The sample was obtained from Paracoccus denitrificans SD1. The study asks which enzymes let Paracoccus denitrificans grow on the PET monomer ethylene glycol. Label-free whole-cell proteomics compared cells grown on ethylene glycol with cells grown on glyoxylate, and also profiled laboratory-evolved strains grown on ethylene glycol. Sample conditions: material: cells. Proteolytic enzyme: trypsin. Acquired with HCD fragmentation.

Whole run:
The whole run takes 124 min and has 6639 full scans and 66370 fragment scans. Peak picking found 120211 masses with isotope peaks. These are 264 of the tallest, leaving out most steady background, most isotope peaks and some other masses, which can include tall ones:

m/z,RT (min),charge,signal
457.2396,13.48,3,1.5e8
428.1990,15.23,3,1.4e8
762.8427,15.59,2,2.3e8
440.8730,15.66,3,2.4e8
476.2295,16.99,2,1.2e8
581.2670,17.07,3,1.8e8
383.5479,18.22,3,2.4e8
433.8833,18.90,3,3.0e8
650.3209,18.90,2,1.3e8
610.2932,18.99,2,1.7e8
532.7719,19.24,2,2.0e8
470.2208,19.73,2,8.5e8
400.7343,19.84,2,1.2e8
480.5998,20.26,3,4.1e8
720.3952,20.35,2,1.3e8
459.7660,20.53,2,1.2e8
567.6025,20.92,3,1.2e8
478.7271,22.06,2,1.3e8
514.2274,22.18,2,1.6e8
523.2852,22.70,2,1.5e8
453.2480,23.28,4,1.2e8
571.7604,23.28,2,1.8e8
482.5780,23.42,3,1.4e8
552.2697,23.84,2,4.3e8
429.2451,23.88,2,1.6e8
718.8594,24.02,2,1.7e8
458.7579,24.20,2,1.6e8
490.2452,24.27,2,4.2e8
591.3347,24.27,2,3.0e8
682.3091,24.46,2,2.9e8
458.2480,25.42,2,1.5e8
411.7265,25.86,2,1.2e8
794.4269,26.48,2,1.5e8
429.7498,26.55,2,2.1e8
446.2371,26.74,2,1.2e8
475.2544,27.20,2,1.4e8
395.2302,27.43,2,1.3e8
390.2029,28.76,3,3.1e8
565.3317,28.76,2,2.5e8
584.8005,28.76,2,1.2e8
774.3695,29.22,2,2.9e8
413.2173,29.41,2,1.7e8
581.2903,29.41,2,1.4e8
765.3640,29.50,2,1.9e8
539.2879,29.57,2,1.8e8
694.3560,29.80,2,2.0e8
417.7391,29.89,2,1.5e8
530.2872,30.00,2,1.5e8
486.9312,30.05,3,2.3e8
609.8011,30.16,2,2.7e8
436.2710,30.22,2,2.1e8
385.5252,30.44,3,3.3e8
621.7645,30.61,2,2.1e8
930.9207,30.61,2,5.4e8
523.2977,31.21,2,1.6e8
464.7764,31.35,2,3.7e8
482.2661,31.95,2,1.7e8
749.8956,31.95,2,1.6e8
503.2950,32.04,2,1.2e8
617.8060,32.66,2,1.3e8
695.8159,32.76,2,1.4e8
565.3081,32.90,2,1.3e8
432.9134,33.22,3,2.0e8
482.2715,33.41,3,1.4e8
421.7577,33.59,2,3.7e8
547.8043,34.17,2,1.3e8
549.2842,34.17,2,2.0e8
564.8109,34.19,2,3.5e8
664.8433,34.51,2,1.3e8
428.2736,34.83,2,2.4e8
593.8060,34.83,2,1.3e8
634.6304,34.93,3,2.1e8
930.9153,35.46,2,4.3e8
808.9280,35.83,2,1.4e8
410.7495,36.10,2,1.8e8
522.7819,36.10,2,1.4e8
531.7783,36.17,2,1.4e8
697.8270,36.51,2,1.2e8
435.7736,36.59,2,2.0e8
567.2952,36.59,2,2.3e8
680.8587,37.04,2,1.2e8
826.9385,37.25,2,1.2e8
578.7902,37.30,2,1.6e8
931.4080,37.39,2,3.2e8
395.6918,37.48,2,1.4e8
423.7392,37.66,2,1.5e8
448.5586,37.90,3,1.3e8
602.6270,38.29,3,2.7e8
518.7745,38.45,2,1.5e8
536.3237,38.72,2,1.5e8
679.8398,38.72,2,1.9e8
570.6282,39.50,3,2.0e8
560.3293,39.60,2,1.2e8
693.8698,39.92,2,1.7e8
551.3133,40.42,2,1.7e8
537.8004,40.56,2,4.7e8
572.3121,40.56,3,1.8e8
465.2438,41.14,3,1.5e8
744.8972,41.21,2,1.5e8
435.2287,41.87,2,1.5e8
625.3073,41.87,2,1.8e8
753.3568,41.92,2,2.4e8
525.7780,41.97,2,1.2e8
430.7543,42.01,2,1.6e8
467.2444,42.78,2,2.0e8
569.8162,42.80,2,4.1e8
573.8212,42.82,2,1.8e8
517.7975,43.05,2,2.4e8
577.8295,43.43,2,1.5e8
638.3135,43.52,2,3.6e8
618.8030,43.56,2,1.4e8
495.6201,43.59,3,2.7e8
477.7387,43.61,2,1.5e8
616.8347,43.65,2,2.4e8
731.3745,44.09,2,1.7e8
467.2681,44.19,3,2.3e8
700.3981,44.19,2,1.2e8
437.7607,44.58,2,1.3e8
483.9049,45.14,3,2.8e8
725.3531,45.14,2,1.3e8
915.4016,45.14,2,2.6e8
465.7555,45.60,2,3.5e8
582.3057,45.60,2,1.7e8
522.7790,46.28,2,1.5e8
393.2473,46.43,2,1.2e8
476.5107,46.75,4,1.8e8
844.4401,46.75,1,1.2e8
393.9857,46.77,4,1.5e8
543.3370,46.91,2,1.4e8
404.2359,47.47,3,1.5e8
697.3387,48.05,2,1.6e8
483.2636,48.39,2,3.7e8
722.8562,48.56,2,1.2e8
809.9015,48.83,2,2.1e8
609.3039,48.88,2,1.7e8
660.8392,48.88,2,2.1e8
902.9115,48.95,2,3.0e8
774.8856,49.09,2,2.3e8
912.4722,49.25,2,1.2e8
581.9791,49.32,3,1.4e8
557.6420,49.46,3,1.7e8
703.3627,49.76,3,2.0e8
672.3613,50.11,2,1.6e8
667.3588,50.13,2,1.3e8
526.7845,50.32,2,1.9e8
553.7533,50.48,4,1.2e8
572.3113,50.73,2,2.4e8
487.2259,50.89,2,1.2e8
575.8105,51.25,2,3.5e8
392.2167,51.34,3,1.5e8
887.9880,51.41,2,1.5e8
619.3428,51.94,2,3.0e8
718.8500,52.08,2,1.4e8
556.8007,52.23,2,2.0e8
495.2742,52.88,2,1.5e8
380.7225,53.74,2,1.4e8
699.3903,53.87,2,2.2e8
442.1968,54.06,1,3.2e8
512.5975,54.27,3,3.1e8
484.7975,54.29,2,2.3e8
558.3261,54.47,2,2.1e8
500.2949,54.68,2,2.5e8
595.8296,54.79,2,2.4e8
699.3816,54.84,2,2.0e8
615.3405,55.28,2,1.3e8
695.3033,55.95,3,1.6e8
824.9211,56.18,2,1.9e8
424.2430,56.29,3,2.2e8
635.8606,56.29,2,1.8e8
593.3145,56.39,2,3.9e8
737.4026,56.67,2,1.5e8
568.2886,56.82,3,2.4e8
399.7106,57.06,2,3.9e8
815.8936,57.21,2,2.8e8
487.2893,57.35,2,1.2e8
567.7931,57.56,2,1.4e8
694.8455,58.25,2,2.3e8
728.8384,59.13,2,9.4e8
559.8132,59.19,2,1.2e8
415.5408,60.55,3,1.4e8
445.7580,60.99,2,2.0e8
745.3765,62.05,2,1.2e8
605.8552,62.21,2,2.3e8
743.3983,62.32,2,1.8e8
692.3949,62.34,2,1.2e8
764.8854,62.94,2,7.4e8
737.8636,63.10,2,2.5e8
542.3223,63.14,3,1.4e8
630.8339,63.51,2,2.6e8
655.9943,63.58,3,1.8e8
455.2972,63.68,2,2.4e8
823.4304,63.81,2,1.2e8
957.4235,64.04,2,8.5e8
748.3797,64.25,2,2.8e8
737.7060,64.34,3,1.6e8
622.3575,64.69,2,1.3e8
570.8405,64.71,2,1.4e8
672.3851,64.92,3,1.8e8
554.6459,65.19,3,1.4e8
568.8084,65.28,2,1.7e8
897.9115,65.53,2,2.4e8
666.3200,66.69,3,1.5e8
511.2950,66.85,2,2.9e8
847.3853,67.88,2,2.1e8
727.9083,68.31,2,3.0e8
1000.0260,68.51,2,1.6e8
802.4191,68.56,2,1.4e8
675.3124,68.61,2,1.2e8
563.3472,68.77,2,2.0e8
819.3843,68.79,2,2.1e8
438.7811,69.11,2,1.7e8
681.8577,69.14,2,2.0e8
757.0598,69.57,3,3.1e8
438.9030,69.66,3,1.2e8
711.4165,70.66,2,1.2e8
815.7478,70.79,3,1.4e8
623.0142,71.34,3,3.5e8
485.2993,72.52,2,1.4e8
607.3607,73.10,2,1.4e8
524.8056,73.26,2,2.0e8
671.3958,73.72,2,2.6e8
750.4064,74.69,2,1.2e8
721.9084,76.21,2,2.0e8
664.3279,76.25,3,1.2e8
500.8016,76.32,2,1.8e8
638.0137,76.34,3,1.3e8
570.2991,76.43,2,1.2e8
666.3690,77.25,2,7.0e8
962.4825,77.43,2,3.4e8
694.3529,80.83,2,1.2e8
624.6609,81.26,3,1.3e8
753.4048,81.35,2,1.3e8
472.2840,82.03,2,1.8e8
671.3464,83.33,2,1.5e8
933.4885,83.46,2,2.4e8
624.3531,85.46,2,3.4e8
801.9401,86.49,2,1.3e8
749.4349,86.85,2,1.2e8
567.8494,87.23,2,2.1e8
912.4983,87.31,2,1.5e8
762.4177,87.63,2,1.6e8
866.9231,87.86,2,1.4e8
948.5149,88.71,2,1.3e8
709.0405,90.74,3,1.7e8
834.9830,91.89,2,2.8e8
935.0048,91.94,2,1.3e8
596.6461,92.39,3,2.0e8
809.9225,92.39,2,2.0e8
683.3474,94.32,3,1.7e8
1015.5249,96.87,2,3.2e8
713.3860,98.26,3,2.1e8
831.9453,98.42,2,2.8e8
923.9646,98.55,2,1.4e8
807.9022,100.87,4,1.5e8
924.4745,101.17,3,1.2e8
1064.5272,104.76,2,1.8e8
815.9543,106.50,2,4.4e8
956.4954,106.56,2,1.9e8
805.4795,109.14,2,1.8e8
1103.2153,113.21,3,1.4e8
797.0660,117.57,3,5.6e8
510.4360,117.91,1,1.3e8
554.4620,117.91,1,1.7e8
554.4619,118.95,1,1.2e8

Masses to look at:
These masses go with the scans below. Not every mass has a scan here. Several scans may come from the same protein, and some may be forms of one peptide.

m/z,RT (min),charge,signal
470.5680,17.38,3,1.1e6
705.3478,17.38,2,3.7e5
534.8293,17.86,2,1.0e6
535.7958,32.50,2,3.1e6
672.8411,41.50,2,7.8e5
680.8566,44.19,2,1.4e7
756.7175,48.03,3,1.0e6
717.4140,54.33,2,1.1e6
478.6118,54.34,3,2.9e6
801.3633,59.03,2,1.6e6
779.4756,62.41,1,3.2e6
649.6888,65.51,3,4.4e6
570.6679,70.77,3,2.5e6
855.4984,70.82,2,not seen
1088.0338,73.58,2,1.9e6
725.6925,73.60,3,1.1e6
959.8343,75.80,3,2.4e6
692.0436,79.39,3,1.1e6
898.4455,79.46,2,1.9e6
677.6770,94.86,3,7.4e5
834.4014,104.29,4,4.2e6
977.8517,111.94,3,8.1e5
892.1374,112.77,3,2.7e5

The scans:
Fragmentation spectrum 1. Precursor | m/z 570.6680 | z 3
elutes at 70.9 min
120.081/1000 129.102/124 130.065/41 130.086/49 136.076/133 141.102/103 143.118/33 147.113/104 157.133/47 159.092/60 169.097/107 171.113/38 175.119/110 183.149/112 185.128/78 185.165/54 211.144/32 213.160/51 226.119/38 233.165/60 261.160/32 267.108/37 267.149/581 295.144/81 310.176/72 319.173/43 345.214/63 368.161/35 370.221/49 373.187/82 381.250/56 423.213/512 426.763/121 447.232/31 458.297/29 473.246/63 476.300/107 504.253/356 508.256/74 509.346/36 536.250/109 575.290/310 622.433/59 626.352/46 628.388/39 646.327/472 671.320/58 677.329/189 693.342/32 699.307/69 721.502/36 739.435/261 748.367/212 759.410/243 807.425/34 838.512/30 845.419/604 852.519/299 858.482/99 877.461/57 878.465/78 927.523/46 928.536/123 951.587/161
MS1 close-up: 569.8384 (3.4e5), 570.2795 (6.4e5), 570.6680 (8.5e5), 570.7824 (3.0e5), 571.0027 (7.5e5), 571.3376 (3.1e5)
Peak identities: y1 (175.119); y3 (319.173); y4 (447.232); y5 (504.253); y6 (575.290); y7 (646.327); y8 (759.410); y9 (858.482); b6 (626.352); b7 (739.435); b7^2 (370.221); b8 (852.519); b8^2 (426.763); b9 (951.587); b9^2 (476.300); internal PVAL (381.250)
Call: TEKPVALIVLAAGQGSR
Probability: 99%
Other candidates: -

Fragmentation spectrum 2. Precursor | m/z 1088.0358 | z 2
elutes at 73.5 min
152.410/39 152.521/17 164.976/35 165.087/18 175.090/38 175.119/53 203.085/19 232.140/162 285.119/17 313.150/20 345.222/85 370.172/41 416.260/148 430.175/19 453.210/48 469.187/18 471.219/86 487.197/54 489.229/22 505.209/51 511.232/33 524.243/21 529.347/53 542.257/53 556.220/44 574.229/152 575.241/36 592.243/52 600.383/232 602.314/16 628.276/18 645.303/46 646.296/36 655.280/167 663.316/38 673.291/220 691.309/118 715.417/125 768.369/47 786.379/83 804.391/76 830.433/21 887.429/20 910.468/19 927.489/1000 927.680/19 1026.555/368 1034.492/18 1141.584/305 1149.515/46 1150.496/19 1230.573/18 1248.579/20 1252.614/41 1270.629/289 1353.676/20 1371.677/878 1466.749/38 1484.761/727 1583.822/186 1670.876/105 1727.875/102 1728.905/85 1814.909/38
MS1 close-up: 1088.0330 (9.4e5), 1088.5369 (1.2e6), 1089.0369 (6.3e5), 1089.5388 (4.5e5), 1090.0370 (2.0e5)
Peak identities: y1 (175.119); y2 (232.140); y3 (345.222); y4 (416.260); y5 (529.347); y6 (600.383); y7 (715.417); y8 (830.433); y9 (927.489); y10 (1026.555); y11 (1141.584); y12 (1270.629); y13 (1371.677); y14 (1484.761); y15 (1583.822); y16 (1670.876); y17 (1727.875); y18 (1814.909); b2 (203.085); b6 (505.209); b7 (592.243); b8 (691.309); b9 (804.391); b11 (1034.492); b12 (1149.515); b13 (1248.579); y9-NH3 (910.468); y12-H2O (1252.614); y13-H2O (1353.676); y14-H2O (1466.749); b5-H2O (430.175); b6-H2O (487.197); b7-H2O (574.229); b8-H2O (673.291); b9-H2O (786.379); b10-H2O (887.429); b13-H2O (1230.573); a2 (175.090); a8 (663.316)
Call: AMTGSGSVITEDVPDDALALGR
Probability: 99%
Other candidates: -

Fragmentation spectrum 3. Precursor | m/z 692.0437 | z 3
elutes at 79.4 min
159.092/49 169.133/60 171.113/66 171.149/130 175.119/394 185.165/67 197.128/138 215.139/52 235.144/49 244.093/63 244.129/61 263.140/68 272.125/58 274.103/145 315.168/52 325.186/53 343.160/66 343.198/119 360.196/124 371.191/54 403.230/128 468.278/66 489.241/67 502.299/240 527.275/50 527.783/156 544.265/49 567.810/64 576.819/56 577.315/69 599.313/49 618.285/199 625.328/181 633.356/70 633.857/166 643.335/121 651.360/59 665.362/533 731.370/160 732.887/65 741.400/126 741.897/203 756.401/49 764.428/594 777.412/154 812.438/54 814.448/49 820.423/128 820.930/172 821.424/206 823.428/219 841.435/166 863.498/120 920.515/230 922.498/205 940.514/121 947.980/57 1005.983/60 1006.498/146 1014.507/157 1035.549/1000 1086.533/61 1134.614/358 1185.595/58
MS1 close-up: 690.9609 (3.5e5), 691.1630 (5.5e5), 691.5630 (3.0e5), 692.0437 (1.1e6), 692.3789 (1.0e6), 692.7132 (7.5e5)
Peak identities: none made
Call: no confident match

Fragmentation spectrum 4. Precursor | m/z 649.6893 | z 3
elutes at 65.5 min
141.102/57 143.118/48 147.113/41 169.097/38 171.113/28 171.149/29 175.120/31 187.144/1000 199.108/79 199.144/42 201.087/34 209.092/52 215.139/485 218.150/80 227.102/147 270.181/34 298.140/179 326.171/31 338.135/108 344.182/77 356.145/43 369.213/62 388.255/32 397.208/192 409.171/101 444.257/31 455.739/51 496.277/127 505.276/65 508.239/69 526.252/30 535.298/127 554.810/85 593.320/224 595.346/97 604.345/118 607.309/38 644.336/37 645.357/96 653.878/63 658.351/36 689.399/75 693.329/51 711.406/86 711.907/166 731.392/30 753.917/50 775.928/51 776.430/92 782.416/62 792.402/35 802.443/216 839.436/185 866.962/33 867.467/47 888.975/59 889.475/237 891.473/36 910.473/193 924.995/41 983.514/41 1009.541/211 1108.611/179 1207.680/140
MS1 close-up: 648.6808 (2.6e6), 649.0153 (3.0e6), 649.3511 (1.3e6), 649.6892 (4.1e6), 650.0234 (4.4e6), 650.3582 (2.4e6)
Peak identities: y1 (147.113); y2 (218.150); y4 (388.255); y7 (645.357); y8 (782.416); y10 (910.473); y10^2 (455.739); y11 (1009.541); y11^2 (505.276); y12^2 (554.810); y13 (1207.680); y13^2 (604.345); y14^2 (653.878); y15^2 (689.399); y16^2 (753.917); y17^2 (802.443); y17^3 (535.298); y18^2 (866.962); b2 (215.139); b3 (344.182); b3-H2O (326.171); a2 (187.144); internal AV-CO (143.118); internal AV (171.113); internal VV-CO (171.149); internal EP-CO (199.108); internal VV (199.144); internal EA (201.087); internal EP-H2O (209.092); internal EP (227.102); internal AVV (270.181); internal PEA (298.140); internal EPE-H2O (338.135); internal EPE (356.145); internal PEAV (397.208); internal PEAVV (496.277); internal PEAVVV (595.346); y18^2 isotope (867.467)
Call: TLEPEAVVVVAGHGAEAVAK
Probability: 99%
Other candidates: -

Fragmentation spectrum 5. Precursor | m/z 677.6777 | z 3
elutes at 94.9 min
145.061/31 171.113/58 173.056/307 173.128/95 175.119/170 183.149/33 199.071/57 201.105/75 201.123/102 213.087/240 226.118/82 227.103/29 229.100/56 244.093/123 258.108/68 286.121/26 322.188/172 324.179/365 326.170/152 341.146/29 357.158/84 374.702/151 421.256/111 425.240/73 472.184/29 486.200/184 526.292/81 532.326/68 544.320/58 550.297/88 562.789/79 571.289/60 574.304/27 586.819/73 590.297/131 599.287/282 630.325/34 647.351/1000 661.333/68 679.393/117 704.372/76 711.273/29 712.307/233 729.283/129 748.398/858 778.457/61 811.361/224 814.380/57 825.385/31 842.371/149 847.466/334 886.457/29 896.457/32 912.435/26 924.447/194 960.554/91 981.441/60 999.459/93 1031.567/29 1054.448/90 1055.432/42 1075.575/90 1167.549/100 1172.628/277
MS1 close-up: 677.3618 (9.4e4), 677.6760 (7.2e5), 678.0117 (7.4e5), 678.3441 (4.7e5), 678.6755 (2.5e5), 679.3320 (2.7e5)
Peak identities: none made
Call: no reliable match

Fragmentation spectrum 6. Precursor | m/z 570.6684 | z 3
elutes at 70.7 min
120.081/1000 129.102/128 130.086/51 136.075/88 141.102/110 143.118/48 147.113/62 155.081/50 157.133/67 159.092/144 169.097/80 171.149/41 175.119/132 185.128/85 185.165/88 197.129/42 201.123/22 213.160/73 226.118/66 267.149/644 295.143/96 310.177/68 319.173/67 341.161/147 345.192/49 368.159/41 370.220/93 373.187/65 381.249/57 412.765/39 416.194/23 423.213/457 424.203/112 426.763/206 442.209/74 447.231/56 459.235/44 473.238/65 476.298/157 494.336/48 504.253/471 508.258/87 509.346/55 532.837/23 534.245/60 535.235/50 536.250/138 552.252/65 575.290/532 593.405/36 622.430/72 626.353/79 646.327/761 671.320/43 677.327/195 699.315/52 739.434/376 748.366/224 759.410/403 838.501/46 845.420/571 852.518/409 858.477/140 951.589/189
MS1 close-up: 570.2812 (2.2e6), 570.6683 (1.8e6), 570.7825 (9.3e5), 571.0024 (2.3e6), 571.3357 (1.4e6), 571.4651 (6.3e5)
The same precursor as scan 1 and at about the same time. Shared peaks include that scan's y1, y3, y4, y5, y6, y7, y8 and y9.
Peak identities: y1 (175.119); y3 (319.173); y4 (447.231); y5 (504.253); y6 (575.290); y7 (646.327); y8 (759.410); y9 (858.477); b6 (626.353); b7 (739.434); b7^2 (370.220); b8 (852.518); b8^2 (426.763); b9 (951.589); b9^2 (476.298); b10^2 (532.837); internal AL-CO (157.133); internal AL (185.128); internal IV-CO (185.165); internal PV (197.129); internal IV (213.160); internal PVAL (381.249); internal PVALI (494.336); internal PVALIV (593.405)
Call: TEKPVALIVLAAGQGSR
Probability: 99%
Other candidates: -
Likely co-fragmented peptide: FFPAGFYYK/2 at m/z 570.28, with y1 (147.113); b2 (295.143); y2 (310.177); y3 (473.238); y5 (677.327); y6 (748.366); y7 (845.420)

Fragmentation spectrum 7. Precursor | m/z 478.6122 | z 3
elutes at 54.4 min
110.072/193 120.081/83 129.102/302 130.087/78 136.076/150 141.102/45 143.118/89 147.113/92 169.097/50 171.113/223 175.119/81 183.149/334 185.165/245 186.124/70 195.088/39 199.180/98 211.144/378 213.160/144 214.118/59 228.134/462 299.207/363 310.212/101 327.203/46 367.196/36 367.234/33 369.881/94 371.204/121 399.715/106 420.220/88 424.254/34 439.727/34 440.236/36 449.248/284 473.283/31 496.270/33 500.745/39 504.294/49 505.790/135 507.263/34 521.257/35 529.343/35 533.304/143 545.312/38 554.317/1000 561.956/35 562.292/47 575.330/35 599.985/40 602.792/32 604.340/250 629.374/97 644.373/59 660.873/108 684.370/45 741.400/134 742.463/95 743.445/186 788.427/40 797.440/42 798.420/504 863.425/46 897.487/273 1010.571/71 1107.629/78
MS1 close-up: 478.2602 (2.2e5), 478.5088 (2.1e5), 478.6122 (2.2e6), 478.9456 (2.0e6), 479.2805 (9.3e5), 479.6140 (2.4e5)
Peak identities: y1 (175.119); y4 (420.220); y5 (533.304); y6 (604.340); y7 (741.400); y7^2 (371.204); y8 (798.420); y8^2 (399.715); y9 (897.487); y9^2 (449.248); y10 (1010.571); y10^2 (505.790); y11 (1107.629); y11^2 (554.317); y14^2 (660.873); b2 (171.113); b3 (228.134); b4 (327.203); b5 (424.254); y11-H2O^2 (545.312); a2 (143.118); a4 (299.207); internal PL-CO (183.149); internal LV-CO (185.165); internal GH (195.088); internal PL (211.144); internal LV (213.160); internal GGV (214.118); internal VPL (310.212); internal GVPL (367.234); internal PLVGH (504.294); internal PLVGHA (575.330); Imm-H (110.072)
Call: LGGVPLVGHALSTGR
Probability: 99%
Other candidates: -

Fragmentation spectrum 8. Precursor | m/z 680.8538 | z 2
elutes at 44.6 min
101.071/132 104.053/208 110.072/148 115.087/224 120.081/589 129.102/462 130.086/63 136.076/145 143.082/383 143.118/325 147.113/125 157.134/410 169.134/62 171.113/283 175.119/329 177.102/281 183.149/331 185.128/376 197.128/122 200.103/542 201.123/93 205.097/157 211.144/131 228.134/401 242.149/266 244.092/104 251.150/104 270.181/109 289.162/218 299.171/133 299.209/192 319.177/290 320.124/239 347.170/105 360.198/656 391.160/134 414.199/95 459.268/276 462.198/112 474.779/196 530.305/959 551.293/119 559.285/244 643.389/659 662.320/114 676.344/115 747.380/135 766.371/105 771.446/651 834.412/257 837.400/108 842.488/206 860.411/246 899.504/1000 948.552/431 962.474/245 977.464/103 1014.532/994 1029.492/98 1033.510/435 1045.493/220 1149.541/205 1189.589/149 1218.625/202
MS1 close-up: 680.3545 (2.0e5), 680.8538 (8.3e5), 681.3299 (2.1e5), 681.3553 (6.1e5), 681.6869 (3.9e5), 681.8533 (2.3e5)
Peak identities: y1 (175.119); y3 (289.162); y4 (360.198); y5 (459.268); y6 (530.305); y7 (643.389); y8 (771.446); y9 (842.488); y10 (899.504); y11 (1014.532); y13 (1218.625); b2 (143.082); b3 (200.103); b4 (347.170); b5 (462.198); a2 (115.087); a4 (319.177); internal IA-CO (157.134); internal GF-CO (177.102); internal IA (185.128); internal GF (205.097); internal QI (242.149); internal DGA (244.092); internal AVAG (299.171); internal GFD (320.124); internal AGFD (391.160); Imm-Q (101.071); Imm-F (120.081)
Call: AAGFDGAQIAVAGGR
Probability: 99%
Other candidates: -
Likely co-fragmented peptide: AVGVAQSAAEIGMR/2 at m/z 680.36, with b2 (171.113); b3 (228.134); y6 (676.344); y7 (747.380); y8 (834.412); y9 (962.474); y10 (1033.510)

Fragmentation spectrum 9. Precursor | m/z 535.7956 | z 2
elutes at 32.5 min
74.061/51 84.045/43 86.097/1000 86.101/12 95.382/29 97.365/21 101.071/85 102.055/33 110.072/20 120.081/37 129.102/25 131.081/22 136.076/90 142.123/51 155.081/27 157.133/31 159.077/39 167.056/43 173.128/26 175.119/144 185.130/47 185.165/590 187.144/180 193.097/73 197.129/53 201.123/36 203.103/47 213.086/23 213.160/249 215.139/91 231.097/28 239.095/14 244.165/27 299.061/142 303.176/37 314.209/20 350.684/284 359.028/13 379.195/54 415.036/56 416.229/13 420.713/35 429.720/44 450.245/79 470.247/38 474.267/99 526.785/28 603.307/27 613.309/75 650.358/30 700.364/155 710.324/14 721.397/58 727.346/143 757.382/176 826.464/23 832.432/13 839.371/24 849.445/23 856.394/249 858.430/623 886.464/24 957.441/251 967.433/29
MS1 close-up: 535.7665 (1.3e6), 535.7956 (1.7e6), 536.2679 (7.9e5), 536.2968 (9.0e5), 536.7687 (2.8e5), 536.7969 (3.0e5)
Peak identities: y1 (175.119); y4 (474.267); y5 (603.307); y6 (700.364); y6^2 (350.684); y7 (757.382); y7^2 (379.195); y8 (858.430); y8^2 (429.720); b2 (213.160); b3 (314.209); y8-H2O^2 (420.713); y9-H2O^2 (470.247); a2 (185.165); precursor-H2O^2 (526.785); internal TG-CO (131.081); internal GP (155.081); internal TG (159.077); internal VT-CO (173.128); internal VT (201.123); Imm-T (74.061); Imm-E-H2O (84.045); Imm-L/I (86.097); Imm-E (102.055)
Call: LVTGPEGLER
Probability: 99%
Other candidates: -
Likely co-fragmented peptide: ITENYFQR/2 at m/z 535.77, with b2 (215.139); y2 (303.176); y3 (450.245); y4 (613.309); y5 (727.346); y6 (856.394); y7 (957.441)

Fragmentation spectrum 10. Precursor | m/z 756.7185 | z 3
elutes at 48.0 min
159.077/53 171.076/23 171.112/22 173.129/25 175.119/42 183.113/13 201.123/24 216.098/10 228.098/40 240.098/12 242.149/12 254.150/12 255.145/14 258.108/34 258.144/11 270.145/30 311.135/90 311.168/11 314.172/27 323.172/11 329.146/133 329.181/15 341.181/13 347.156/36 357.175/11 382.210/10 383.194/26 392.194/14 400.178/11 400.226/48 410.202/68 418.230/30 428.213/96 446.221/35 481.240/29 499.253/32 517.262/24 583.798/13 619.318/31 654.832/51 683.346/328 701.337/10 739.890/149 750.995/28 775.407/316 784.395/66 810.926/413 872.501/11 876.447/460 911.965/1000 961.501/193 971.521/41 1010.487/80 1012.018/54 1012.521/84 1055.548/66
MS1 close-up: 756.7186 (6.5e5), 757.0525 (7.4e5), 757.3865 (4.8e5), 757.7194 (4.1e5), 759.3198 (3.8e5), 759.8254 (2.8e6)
Peak identities: y1 (175.119); y3 (400.226); y7 (784.395); y9 (1010.487); y10^2 (583.798); y11^2 (619.318); y12^2 (654.832); y13^2 (683.346); y14^2 (739.890); y15^2 (775.407); y16^2 (810.926); y17^2 (876.447); y18^2 (911.965); y19^2 (961.501); y20^2 (1012.018); y21^2 (1055.548); b2 (159.077); b4 (347.156); b5 (446.221); b6 (517.262); y2-NH3 (255.145); b3-H2O (228.098); b4-H2O (329.146); b5-H2O (428.213); b6-H2O (499.253); a5 (418.230); internal VA (171.112); internal TV-CO (173.129); internal TV-H2O (183.113); internal TV (201.123); internal EQ-H2O (240.098); internal ALG (242.149); internal EQ (258.108); y20^2 isotope (1012.521)
Call: ASSTVAMAALGAARPEPASEQPR
Probability: 99%
Other candidates: -

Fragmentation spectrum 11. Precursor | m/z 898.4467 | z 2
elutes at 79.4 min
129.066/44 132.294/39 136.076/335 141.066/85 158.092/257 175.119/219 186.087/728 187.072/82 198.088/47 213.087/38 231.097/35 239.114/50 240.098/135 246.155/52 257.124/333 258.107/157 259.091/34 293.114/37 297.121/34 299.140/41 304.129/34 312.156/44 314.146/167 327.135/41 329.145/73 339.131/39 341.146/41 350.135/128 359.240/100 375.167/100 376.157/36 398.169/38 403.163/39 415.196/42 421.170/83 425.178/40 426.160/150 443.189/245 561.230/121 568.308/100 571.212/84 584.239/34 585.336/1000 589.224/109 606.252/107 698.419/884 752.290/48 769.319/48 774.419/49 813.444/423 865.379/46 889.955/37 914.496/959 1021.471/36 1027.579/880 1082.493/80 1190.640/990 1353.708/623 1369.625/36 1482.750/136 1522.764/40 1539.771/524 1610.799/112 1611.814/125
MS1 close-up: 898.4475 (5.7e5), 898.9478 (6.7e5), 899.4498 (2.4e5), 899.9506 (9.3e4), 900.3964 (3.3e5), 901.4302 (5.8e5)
Peak identities: y1 (175.119); y2 (246.155); y3 (359.240); y5 (585.336); y6 (698.419); y7 (813.444); y8 (914.496); y9 (1027.579); y10 (1190.640); y11 (1353.708); y12 (1482.750); y13 (1539.771); y14 (1610.799); b2 (186.087); b3 (257.124); b4 (314.146); b5 (443.189); b6 (606.252); b7 (769.319); y5-NH3 (568.308); b3-H2O (239.114); b3-NH3 (240.098); b4-NH3 (297.121); b5-H2O (425.178); b5-NH3 (426.160); b6-NH3 (589.224); b7-NH3 (752.290); b8-NH3 (865.379); a2 (158.092); a5 (415.196); internal AG (129.066); internal GE (187.072); internal AGE (258.107); internal EY (293.114); internal YY-CO (299.140); internal YY (327.135); internal AAGE (329.145); internal GEY (350.135); internal AGEY (421.170); Imm-Y (136.076); y14 isotope (1611.814)
Call: NAAGEYYLTDIPELAR
Probability: 99%
Other candidates: -

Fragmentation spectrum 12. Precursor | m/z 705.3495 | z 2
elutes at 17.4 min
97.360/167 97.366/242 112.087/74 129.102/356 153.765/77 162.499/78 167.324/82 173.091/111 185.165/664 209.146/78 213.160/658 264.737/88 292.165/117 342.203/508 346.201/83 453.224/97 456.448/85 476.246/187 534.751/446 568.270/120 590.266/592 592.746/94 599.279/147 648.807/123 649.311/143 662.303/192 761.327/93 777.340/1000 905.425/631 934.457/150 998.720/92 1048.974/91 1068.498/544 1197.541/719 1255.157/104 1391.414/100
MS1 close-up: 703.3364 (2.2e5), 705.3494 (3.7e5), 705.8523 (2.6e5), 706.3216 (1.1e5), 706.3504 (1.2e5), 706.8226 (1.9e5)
Peak identities: y4 (476.246); y6 (662.303); y7 (777.340); y8 (905.425); y8^2 (453.224); y9 (1068.498); y9^2 (534.751); y10 (1197.541); y10^2 (599.279); y11^2 (648.807); b2 (213.160); b3 (342.203); b8 (934.457); y10-H2O^2 (590.266); a2 (185.165); internal AT (173.091); internal YK (292.165); Imm-R-NH3 (112.087); y11^2 isotope (649.311)
Call: IVEYKDADEATR
Probability: 99%
Other candidates: -

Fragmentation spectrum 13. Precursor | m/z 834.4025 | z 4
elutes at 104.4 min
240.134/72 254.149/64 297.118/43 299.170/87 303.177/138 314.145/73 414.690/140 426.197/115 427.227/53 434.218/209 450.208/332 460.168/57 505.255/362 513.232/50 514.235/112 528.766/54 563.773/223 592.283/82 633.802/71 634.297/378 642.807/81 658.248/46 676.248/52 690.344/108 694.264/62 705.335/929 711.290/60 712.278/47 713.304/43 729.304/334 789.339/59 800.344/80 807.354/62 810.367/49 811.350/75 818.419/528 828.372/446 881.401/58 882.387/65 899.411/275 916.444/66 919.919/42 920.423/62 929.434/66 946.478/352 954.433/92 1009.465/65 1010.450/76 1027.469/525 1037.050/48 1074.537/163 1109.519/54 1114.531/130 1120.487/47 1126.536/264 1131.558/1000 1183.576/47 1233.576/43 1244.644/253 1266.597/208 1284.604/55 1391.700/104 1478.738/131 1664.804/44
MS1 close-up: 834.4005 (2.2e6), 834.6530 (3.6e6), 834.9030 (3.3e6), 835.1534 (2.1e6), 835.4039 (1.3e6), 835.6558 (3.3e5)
Peak identities: none made
Call: no peptide assigned

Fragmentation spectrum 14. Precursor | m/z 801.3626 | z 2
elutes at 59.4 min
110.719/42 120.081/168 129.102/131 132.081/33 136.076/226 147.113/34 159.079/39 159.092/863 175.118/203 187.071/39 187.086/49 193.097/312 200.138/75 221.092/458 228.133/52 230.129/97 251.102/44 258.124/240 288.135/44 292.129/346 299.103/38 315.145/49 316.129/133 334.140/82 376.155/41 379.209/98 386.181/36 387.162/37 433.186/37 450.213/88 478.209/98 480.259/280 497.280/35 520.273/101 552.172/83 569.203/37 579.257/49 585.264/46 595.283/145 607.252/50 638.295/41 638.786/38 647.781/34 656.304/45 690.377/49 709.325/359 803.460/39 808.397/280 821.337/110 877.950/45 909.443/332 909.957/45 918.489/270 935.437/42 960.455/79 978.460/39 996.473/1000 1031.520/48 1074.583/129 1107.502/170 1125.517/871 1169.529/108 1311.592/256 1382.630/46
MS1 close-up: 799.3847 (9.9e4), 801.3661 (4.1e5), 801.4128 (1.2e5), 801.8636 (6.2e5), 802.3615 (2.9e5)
Peak identities: none made
Call: no confident match

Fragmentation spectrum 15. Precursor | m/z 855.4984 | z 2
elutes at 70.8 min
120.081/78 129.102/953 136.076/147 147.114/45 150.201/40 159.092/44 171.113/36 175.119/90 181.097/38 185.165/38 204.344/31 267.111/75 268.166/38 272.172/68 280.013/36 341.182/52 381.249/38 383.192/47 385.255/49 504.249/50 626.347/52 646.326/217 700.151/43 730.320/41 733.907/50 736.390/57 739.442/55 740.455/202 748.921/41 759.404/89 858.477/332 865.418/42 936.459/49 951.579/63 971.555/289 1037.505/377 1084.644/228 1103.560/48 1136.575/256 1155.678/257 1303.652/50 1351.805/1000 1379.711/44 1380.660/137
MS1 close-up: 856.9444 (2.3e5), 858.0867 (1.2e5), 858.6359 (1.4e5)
Same neutral mass as scan 1, at another charge and at about the same time. Shared peaks include scan 1's b6, b7, b9, y1, y5, y7, y8 and y9.
Peak identities: y1 (175.119); y5 (504.249); y7 (646.326); y8 (759.404); y9 (858.477); y10 (971.555); y11 (1084.644); y12 (1155.678); y14 (1351.805); y15^2 (740.455); b6 (626.347); b7 (739.442); b9 (951.579); b3-H2O (341.182); internal VA (171.113); internal PVA (268.166); internal PVAL (381.249)
Call: TEKPVALIVLAAGQGSR
Probability: 99%
Other candidates: -
Likely co-fragmented peptide: GSGQGWVTAEYGMLPR/2 at m/z 854.91, with y2 (272.172); y3 (385.255); y7 (865.418); y8 (936.459); y9 (1037.505); y10 (1136.575)

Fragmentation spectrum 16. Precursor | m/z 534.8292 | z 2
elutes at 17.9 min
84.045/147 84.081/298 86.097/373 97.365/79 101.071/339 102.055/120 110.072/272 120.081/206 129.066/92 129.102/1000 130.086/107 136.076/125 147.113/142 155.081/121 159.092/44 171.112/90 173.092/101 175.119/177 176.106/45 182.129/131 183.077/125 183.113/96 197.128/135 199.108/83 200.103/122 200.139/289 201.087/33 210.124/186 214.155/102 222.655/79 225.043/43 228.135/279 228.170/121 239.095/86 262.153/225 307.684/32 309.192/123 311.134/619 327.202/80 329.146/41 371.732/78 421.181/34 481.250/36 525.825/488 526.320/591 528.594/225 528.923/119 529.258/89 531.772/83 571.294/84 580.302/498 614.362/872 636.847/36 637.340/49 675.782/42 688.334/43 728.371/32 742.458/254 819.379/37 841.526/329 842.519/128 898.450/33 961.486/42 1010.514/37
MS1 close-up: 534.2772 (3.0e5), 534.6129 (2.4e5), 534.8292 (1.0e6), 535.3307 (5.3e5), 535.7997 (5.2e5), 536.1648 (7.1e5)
Peak identities: y1 (175.119); y6 (614.362); y6^2 (307.684); y7 (742.458); y7^2 (371.732); y8 (841.526); b2 (228.135); b3 (327.202); b2-H2O (210.124); b3-H2O (309.192); a1 (101.071); a2 (200.139); precursor-H2O^2 (525.825); precursor-NH3^2 (526.320); internal PG (155.081); internal GL (171.112); internal AT (173.092); internal VK (228.170); Imm-Q-NH3 (84.045); Imm-K-NH3 (84.081); Imm-L/I (86.097)
Call: QVVKPGLATR
Probability: 90%
Other candidates: -

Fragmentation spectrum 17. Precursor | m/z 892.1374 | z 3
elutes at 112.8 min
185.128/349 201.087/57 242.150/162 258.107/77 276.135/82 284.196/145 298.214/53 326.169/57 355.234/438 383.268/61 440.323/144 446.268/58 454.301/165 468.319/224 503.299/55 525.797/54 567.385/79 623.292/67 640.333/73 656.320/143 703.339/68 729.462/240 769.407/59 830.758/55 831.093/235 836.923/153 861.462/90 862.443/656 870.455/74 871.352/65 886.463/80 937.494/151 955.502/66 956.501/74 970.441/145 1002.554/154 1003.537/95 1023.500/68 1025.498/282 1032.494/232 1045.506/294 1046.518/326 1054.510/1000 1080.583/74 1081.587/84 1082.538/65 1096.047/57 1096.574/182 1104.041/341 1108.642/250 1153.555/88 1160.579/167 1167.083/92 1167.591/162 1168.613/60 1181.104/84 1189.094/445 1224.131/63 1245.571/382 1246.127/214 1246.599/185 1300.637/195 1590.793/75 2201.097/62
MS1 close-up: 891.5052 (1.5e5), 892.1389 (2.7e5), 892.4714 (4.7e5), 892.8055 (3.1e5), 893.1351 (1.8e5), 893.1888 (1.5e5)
Peak identities: none made
Call: no confident match

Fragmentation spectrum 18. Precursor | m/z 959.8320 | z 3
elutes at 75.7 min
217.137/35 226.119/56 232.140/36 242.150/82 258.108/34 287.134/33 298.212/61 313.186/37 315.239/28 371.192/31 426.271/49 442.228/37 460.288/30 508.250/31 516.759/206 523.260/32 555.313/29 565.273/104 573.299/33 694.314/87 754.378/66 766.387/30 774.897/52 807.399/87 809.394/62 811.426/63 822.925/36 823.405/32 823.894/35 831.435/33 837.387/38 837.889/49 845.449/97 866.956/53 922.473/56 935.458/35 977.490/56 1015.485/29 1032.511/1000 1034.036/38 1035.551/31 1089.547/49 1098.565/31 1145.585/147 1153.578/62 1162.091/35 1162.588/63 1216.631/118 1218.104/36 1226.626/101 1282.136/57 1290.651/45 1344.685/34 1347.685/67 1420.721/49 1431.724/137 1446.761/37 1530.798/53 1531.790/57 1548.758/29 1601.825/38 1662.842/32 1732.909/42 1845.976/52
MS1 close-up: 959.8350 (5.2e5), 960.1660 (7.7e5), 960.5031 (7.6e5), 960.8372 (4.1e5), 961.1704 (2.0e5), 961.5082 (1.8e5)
Peak identities: y2 (232.140); y4 (508.250); y5 (565.273); y6 (694.314); y7 (807.399); y8 (935.458); y9 (1032.511); y9^2 (516.759); y10 (1145.585); y10^2 (573.299); y11 (1216.631); y12 (1344.685); y13 (1431.724); y14 (1530.798); y15 (1601.825); y19^2 (977.490); y20^2 (1034.036); y22^2 (1162.091); y23^2 (1226.626); y24^2 (1290.651); b3 (298.212); b4 (426.271); b5 (555.313); b7 (811.426); b13 (1347.685); b14 (1446.761); b16^2 (831.435); b17 (1732.909); b17^2 (866.956); b18 (1845.976); y9-NH3 (1015.485); y21-NH3^2 (1089.547); y22-NH3^2 (1153.578); y23-NH3^2 (1218.104); y24-NH3^2 (1282.136); b16-NH3^2 (822.925); internal PQ (226.119); internal LQ (242.150); internal QE (258.108); internal SQA (287.134); internal ALQ (313.186); internal LQE (371.192); internal ALQE (442.228); y22^2 isotope (1162.588); y14 isotope (1531.790)
Call: IALQEQQLGTGHAVSQALPQLEGFEGR
Probability: 99%
Other candidates: -

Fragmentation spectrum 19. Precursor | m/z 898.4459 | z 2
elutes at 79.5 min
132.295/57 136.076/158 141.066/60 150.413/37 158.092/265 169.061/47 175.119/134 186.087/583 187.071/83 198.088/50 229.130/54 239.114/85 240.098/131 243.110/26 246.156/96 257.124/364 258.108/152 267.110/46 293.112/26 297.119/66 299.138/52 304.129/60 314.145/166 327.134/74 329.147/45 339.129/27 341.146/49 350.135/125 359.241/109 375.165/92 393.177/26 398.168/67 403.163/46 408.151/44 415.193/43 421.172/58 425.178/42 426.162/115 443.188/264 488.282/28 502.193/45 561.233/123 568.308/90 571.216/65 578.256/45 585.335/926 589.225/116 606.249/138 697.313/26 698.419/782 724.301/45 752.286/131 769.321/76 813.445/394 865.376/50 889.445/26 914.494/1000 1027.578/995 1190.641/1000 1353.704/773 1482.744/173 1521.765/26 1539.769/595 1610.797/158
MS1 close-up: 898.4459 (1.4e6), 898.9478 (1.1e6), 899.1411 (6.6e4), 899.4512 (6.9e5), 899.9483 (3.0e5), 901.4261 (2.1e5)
Same precursor as scan 11 and at about the same time. Recurring here: that scan's y7, y8, y9, y10, y11, y12, y13 and y14.
Peak identities: y1 (175.119); y2 (246.156); y3 (359.241); y4 (488.282); y5 (585.335); y6 (698.419); y7 (813.445); y8 (914.494); y9 (1027.578); y10 (1190.641); y11 (1353.704); y12 (1482.744); y13 (1539.769); y14 (1610.797); b2 (186.087); b3 (257.124); b4 (314.145); b5 (443.188); b6 (606.249); b7 (769.321); y5-NH3 (568.308); y13-H2O (1521.765); b2-NH3 (169.061); b3-H2O (239.114); b3-NH3 (240.098); b4-NH3 (297.119); b5-H2O (425.178); b5-NH3 (426.162); b6-NH3 (589.225); b7-NH3 (752.286); b8-NH3 (865.376); a2 (158.092); a3 (229.130); a5 (415.193); a6 (578.256); precursor-H2O^2 (889.445); internal GE (187.071); internal AGE (258.108); internal EY (293.112); internal YY-CO (299.138); internal YY (327.134); internal AAGE (329.147); internal GEY (350.135); internal AGEY (421.172); Imm-Y (136.076)
Call: NAAGEYYLTDIPELAR
Probability: 99%
Other candidates: -

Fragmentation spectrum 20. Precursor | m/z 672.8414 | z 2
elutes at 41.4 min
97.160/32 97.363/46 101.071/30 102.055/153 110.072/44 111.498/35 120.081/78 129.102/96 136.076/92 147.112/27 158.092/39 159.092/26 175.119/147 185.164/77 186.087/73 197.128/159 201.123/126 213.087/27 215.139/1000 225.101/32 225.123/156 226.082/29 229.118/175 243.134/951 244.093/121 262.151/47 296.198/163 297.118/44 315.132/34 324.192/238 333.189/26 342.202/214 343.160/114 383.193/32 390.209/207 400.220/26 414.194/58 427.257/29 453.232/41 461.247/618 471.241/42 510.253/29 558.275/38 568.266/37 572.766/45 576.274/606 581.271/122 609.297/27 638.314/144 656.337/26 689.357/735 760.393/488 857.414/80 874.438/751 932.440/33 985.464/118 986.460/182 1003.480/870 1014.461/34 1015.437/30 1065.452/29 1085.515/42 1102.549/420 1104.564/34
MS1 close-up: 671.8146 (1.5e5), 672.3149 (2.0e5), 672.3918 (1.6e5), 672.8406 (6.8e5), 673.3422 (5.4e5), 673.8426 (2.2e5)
Peak identities: y1 (175.119); y2 (262.151); y3 (333.189); y4 (390.209); y5 (461.247); y6 (576.274); y7 (689.357); y8 (760.393); y9 (874.438); y10 (1003.480); y11 (1102.549); b2 (243.134); b3 (342.202); b4 (471.241); y1-NH3 (158.092); y9-NH3 (857.414); y10-H2O (985.464); y10-NH3 (986.460); y11-NH3 (1085.515); b2-H2O (225.123); b3-H2O (324.192); b4-H2O (453.232); b5-NH3 (568.266); b6-H2O (638.314); a1 (102.055); a2 (215.139); internal NA (186.087); internal VE-CO (201.123); internal EN-H2O (226.082); internal VE (229.118); internal EN (244.093); internal ENA-H2O (297.118); internal ENA (315.132); internal VEN (343.160)
Call: ELVENALDAGASR
Probability: 99%
Other candidates: -

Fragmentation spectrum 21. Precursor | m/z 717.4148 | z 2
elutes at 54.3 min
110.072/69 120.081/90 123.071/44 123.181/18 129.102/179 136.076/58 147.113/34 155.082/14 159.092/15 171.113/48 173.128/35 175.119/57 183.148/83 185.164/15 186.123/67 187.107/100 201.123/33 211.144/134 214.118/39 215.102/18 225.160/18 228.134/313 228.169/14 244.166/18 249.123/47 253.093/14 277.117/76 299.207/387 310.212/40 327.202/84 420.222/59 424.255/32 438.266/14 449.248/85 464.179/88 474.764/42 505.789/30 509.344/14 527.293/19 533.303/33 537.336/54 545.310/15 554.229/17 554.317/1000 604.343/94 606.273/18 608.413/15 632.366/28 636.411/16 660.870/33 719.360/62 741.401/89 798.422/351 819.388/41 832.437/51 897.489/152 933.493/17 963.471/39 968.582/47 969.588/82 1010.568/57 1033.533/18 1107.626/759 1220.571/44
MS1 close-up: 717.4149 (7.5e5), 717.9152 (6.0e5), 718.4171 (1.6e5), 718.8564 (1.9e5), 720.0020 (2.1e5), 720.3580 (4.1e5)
Same neutral mass as scan 7, in a different charge state and at about the same time. Recurring here: scan 7's y8, y9, y9^2, y10, y10^2, y11, y11^2 and y14^2.
Peak identities: y1 (175.119); y4 (420.222); y5 (533.303); y6 (604.343); y7 (741.401); y8 (798.422); y9 (897.489); y9^2 (449.248); y10 (1010.568); y10^2 (505.789); y11 (1107.626); y11^2 (554.317); y13^2 (632.366); y14^2 (660.870); b2 (171.113); b3 (228.134); b4 (327.202); b5 (424.255); b6 (537.336); b7 (636.411); y11-H2O^2 (545.310); a4 (299.207); a6 (509.344); a7 (608.413); internal LS-CO (173.128); internal PL-CO (183.148); internal LS (201.123); internal PL (211.144); internal GGV (214.118); internal VPL (310.212); Imm-H (110.072)
Call: LGGVPLVGHALSTGR
Probability: 99%
Other candidates: -

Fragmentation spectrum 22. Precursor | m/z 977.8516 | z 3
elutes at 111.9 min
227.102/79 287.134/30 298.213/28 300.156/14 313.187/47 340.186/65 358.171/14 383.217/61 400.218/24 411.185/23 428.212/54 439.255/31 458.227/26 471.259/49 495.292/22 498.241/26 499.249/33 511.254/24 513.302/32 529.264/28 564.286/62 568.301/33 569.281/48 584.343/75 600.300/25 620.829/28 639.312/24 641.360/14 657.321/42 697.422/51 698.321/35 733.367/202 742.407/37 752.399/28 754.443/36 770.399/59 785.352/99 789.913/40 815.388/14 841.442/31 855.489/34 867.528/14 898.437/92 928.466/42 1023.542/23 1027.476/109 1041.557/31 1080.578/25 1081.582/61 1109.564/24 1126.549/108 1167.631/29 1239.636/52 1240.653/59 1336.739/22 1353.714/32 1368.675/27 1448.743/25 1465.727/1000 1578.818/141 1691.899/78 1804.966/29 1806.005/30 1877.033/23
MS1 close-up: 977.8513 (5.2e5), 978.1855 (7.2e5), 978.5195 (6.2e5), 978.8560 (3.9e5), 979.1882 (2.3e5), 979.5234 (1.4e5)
Peak identities: y3 (383.217); y4 (498.241); y5 (569.281); y6 (698.321); y7 (785.352); y8 (898.437); y9 (1027.476); y10 (1126.549); y11 (1239.636); y12 (1368.675); y13 (1465.727); y13^2 (733.367); y14 (1578.818); y14^2 (789.913); y15 (1691.899); y16 (1804.966); y20^2 (1081.582); b3 (313.187); b4 (428.212); b5 (499.249); b6 (600.300); b7 (657.321); b8 (770.399); b9 (841.442); b10 (928.466); b13 (1240.653); b18 (1806.005); b4-NH3 (411.185); b7-H2O (639.312); b8-H2O (752.399); b12-H2O (1109.564); a4 (400.218); a5 (471.259); a8 (742.407); internal PE (227.102); internal ASQ (287.134); internal ALL (298.213); internal LDA (300.156); internal IPE (340.186); internal ASQA (358.171); internal PEIV (439.255); internal PEIVE (568.301)
Call: AQLDATGIASQALLIPEIVELSEADAHR
Probability: 99%
Other candidates: -

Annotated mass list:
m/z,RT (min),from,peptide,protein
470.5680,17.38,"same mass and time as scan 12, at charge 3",IVEYKDADEATR,glmU
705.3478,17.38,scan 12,IVEYKDADEATR,glmU
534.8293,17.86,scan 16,QVVKPGLATR,glmU
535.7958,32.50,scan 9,LVTGPEGLER,glmU
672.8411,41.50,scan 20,ELVENALDAGASR,mutL
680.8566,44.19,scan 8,AAGFDGAQIAVAGGR,mutL
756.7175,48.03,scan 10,ASSTVAMAALGAARPEPASEQPR,mutL
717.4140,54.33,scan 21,LGGVPLVGHALSTGR,glmU
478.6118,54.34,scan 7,LGGVPLVGHALSTGR,glmU
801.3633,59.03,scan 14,unknown,-
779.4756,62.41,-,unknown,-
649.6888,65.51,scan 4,TLEPEAVVVVAGHGAEAVAK,glmU
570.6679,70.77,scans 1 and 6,TEKPVALIVLAAGQGSR,glmU
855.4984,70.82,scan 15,TEKPVALIVLAAGQGSR,glmU
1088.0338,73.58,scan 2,AMTGSGSVITEDVPDDALALGR,glmU
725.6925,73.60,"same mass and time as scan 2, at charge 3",AMTGSGSVITEDVPDDALALGR,glmU
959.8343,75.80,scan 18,IALQEQQLGTGHAVSQALPQLEGFEGR,glmU
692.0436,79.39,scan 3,unknown,-
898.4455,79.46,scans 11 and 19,NAAGEYYLTDIPELAR,glmU
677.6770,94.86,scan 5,unknown,-
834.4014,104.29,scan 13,unknown,-
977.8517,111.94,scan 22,AQLDATGIASQALLIPEIVELSEADAHR,mutL
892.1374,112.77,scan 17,unknown,-

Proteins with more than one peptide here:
- Scans 1, 2, 4, 6, 7, 9, 11, 12, 15, 16, 18, 19 and 21: 9 peptides of Bifunctional protein GlmU (glmU, A1AZN6). These scans cover residues 2-18, 30-64, 75-101, 143-164, 192-207, 402-423 and 426-435 of its 446 residues.
- Scans 8, 10, 20 and 22: 4 peptides of DNA mismatch repair protein MutL (mutL, A1B5K3). These scans cover residues 38-50, 122-136, 346-368 and 457-484 of its 606 residues.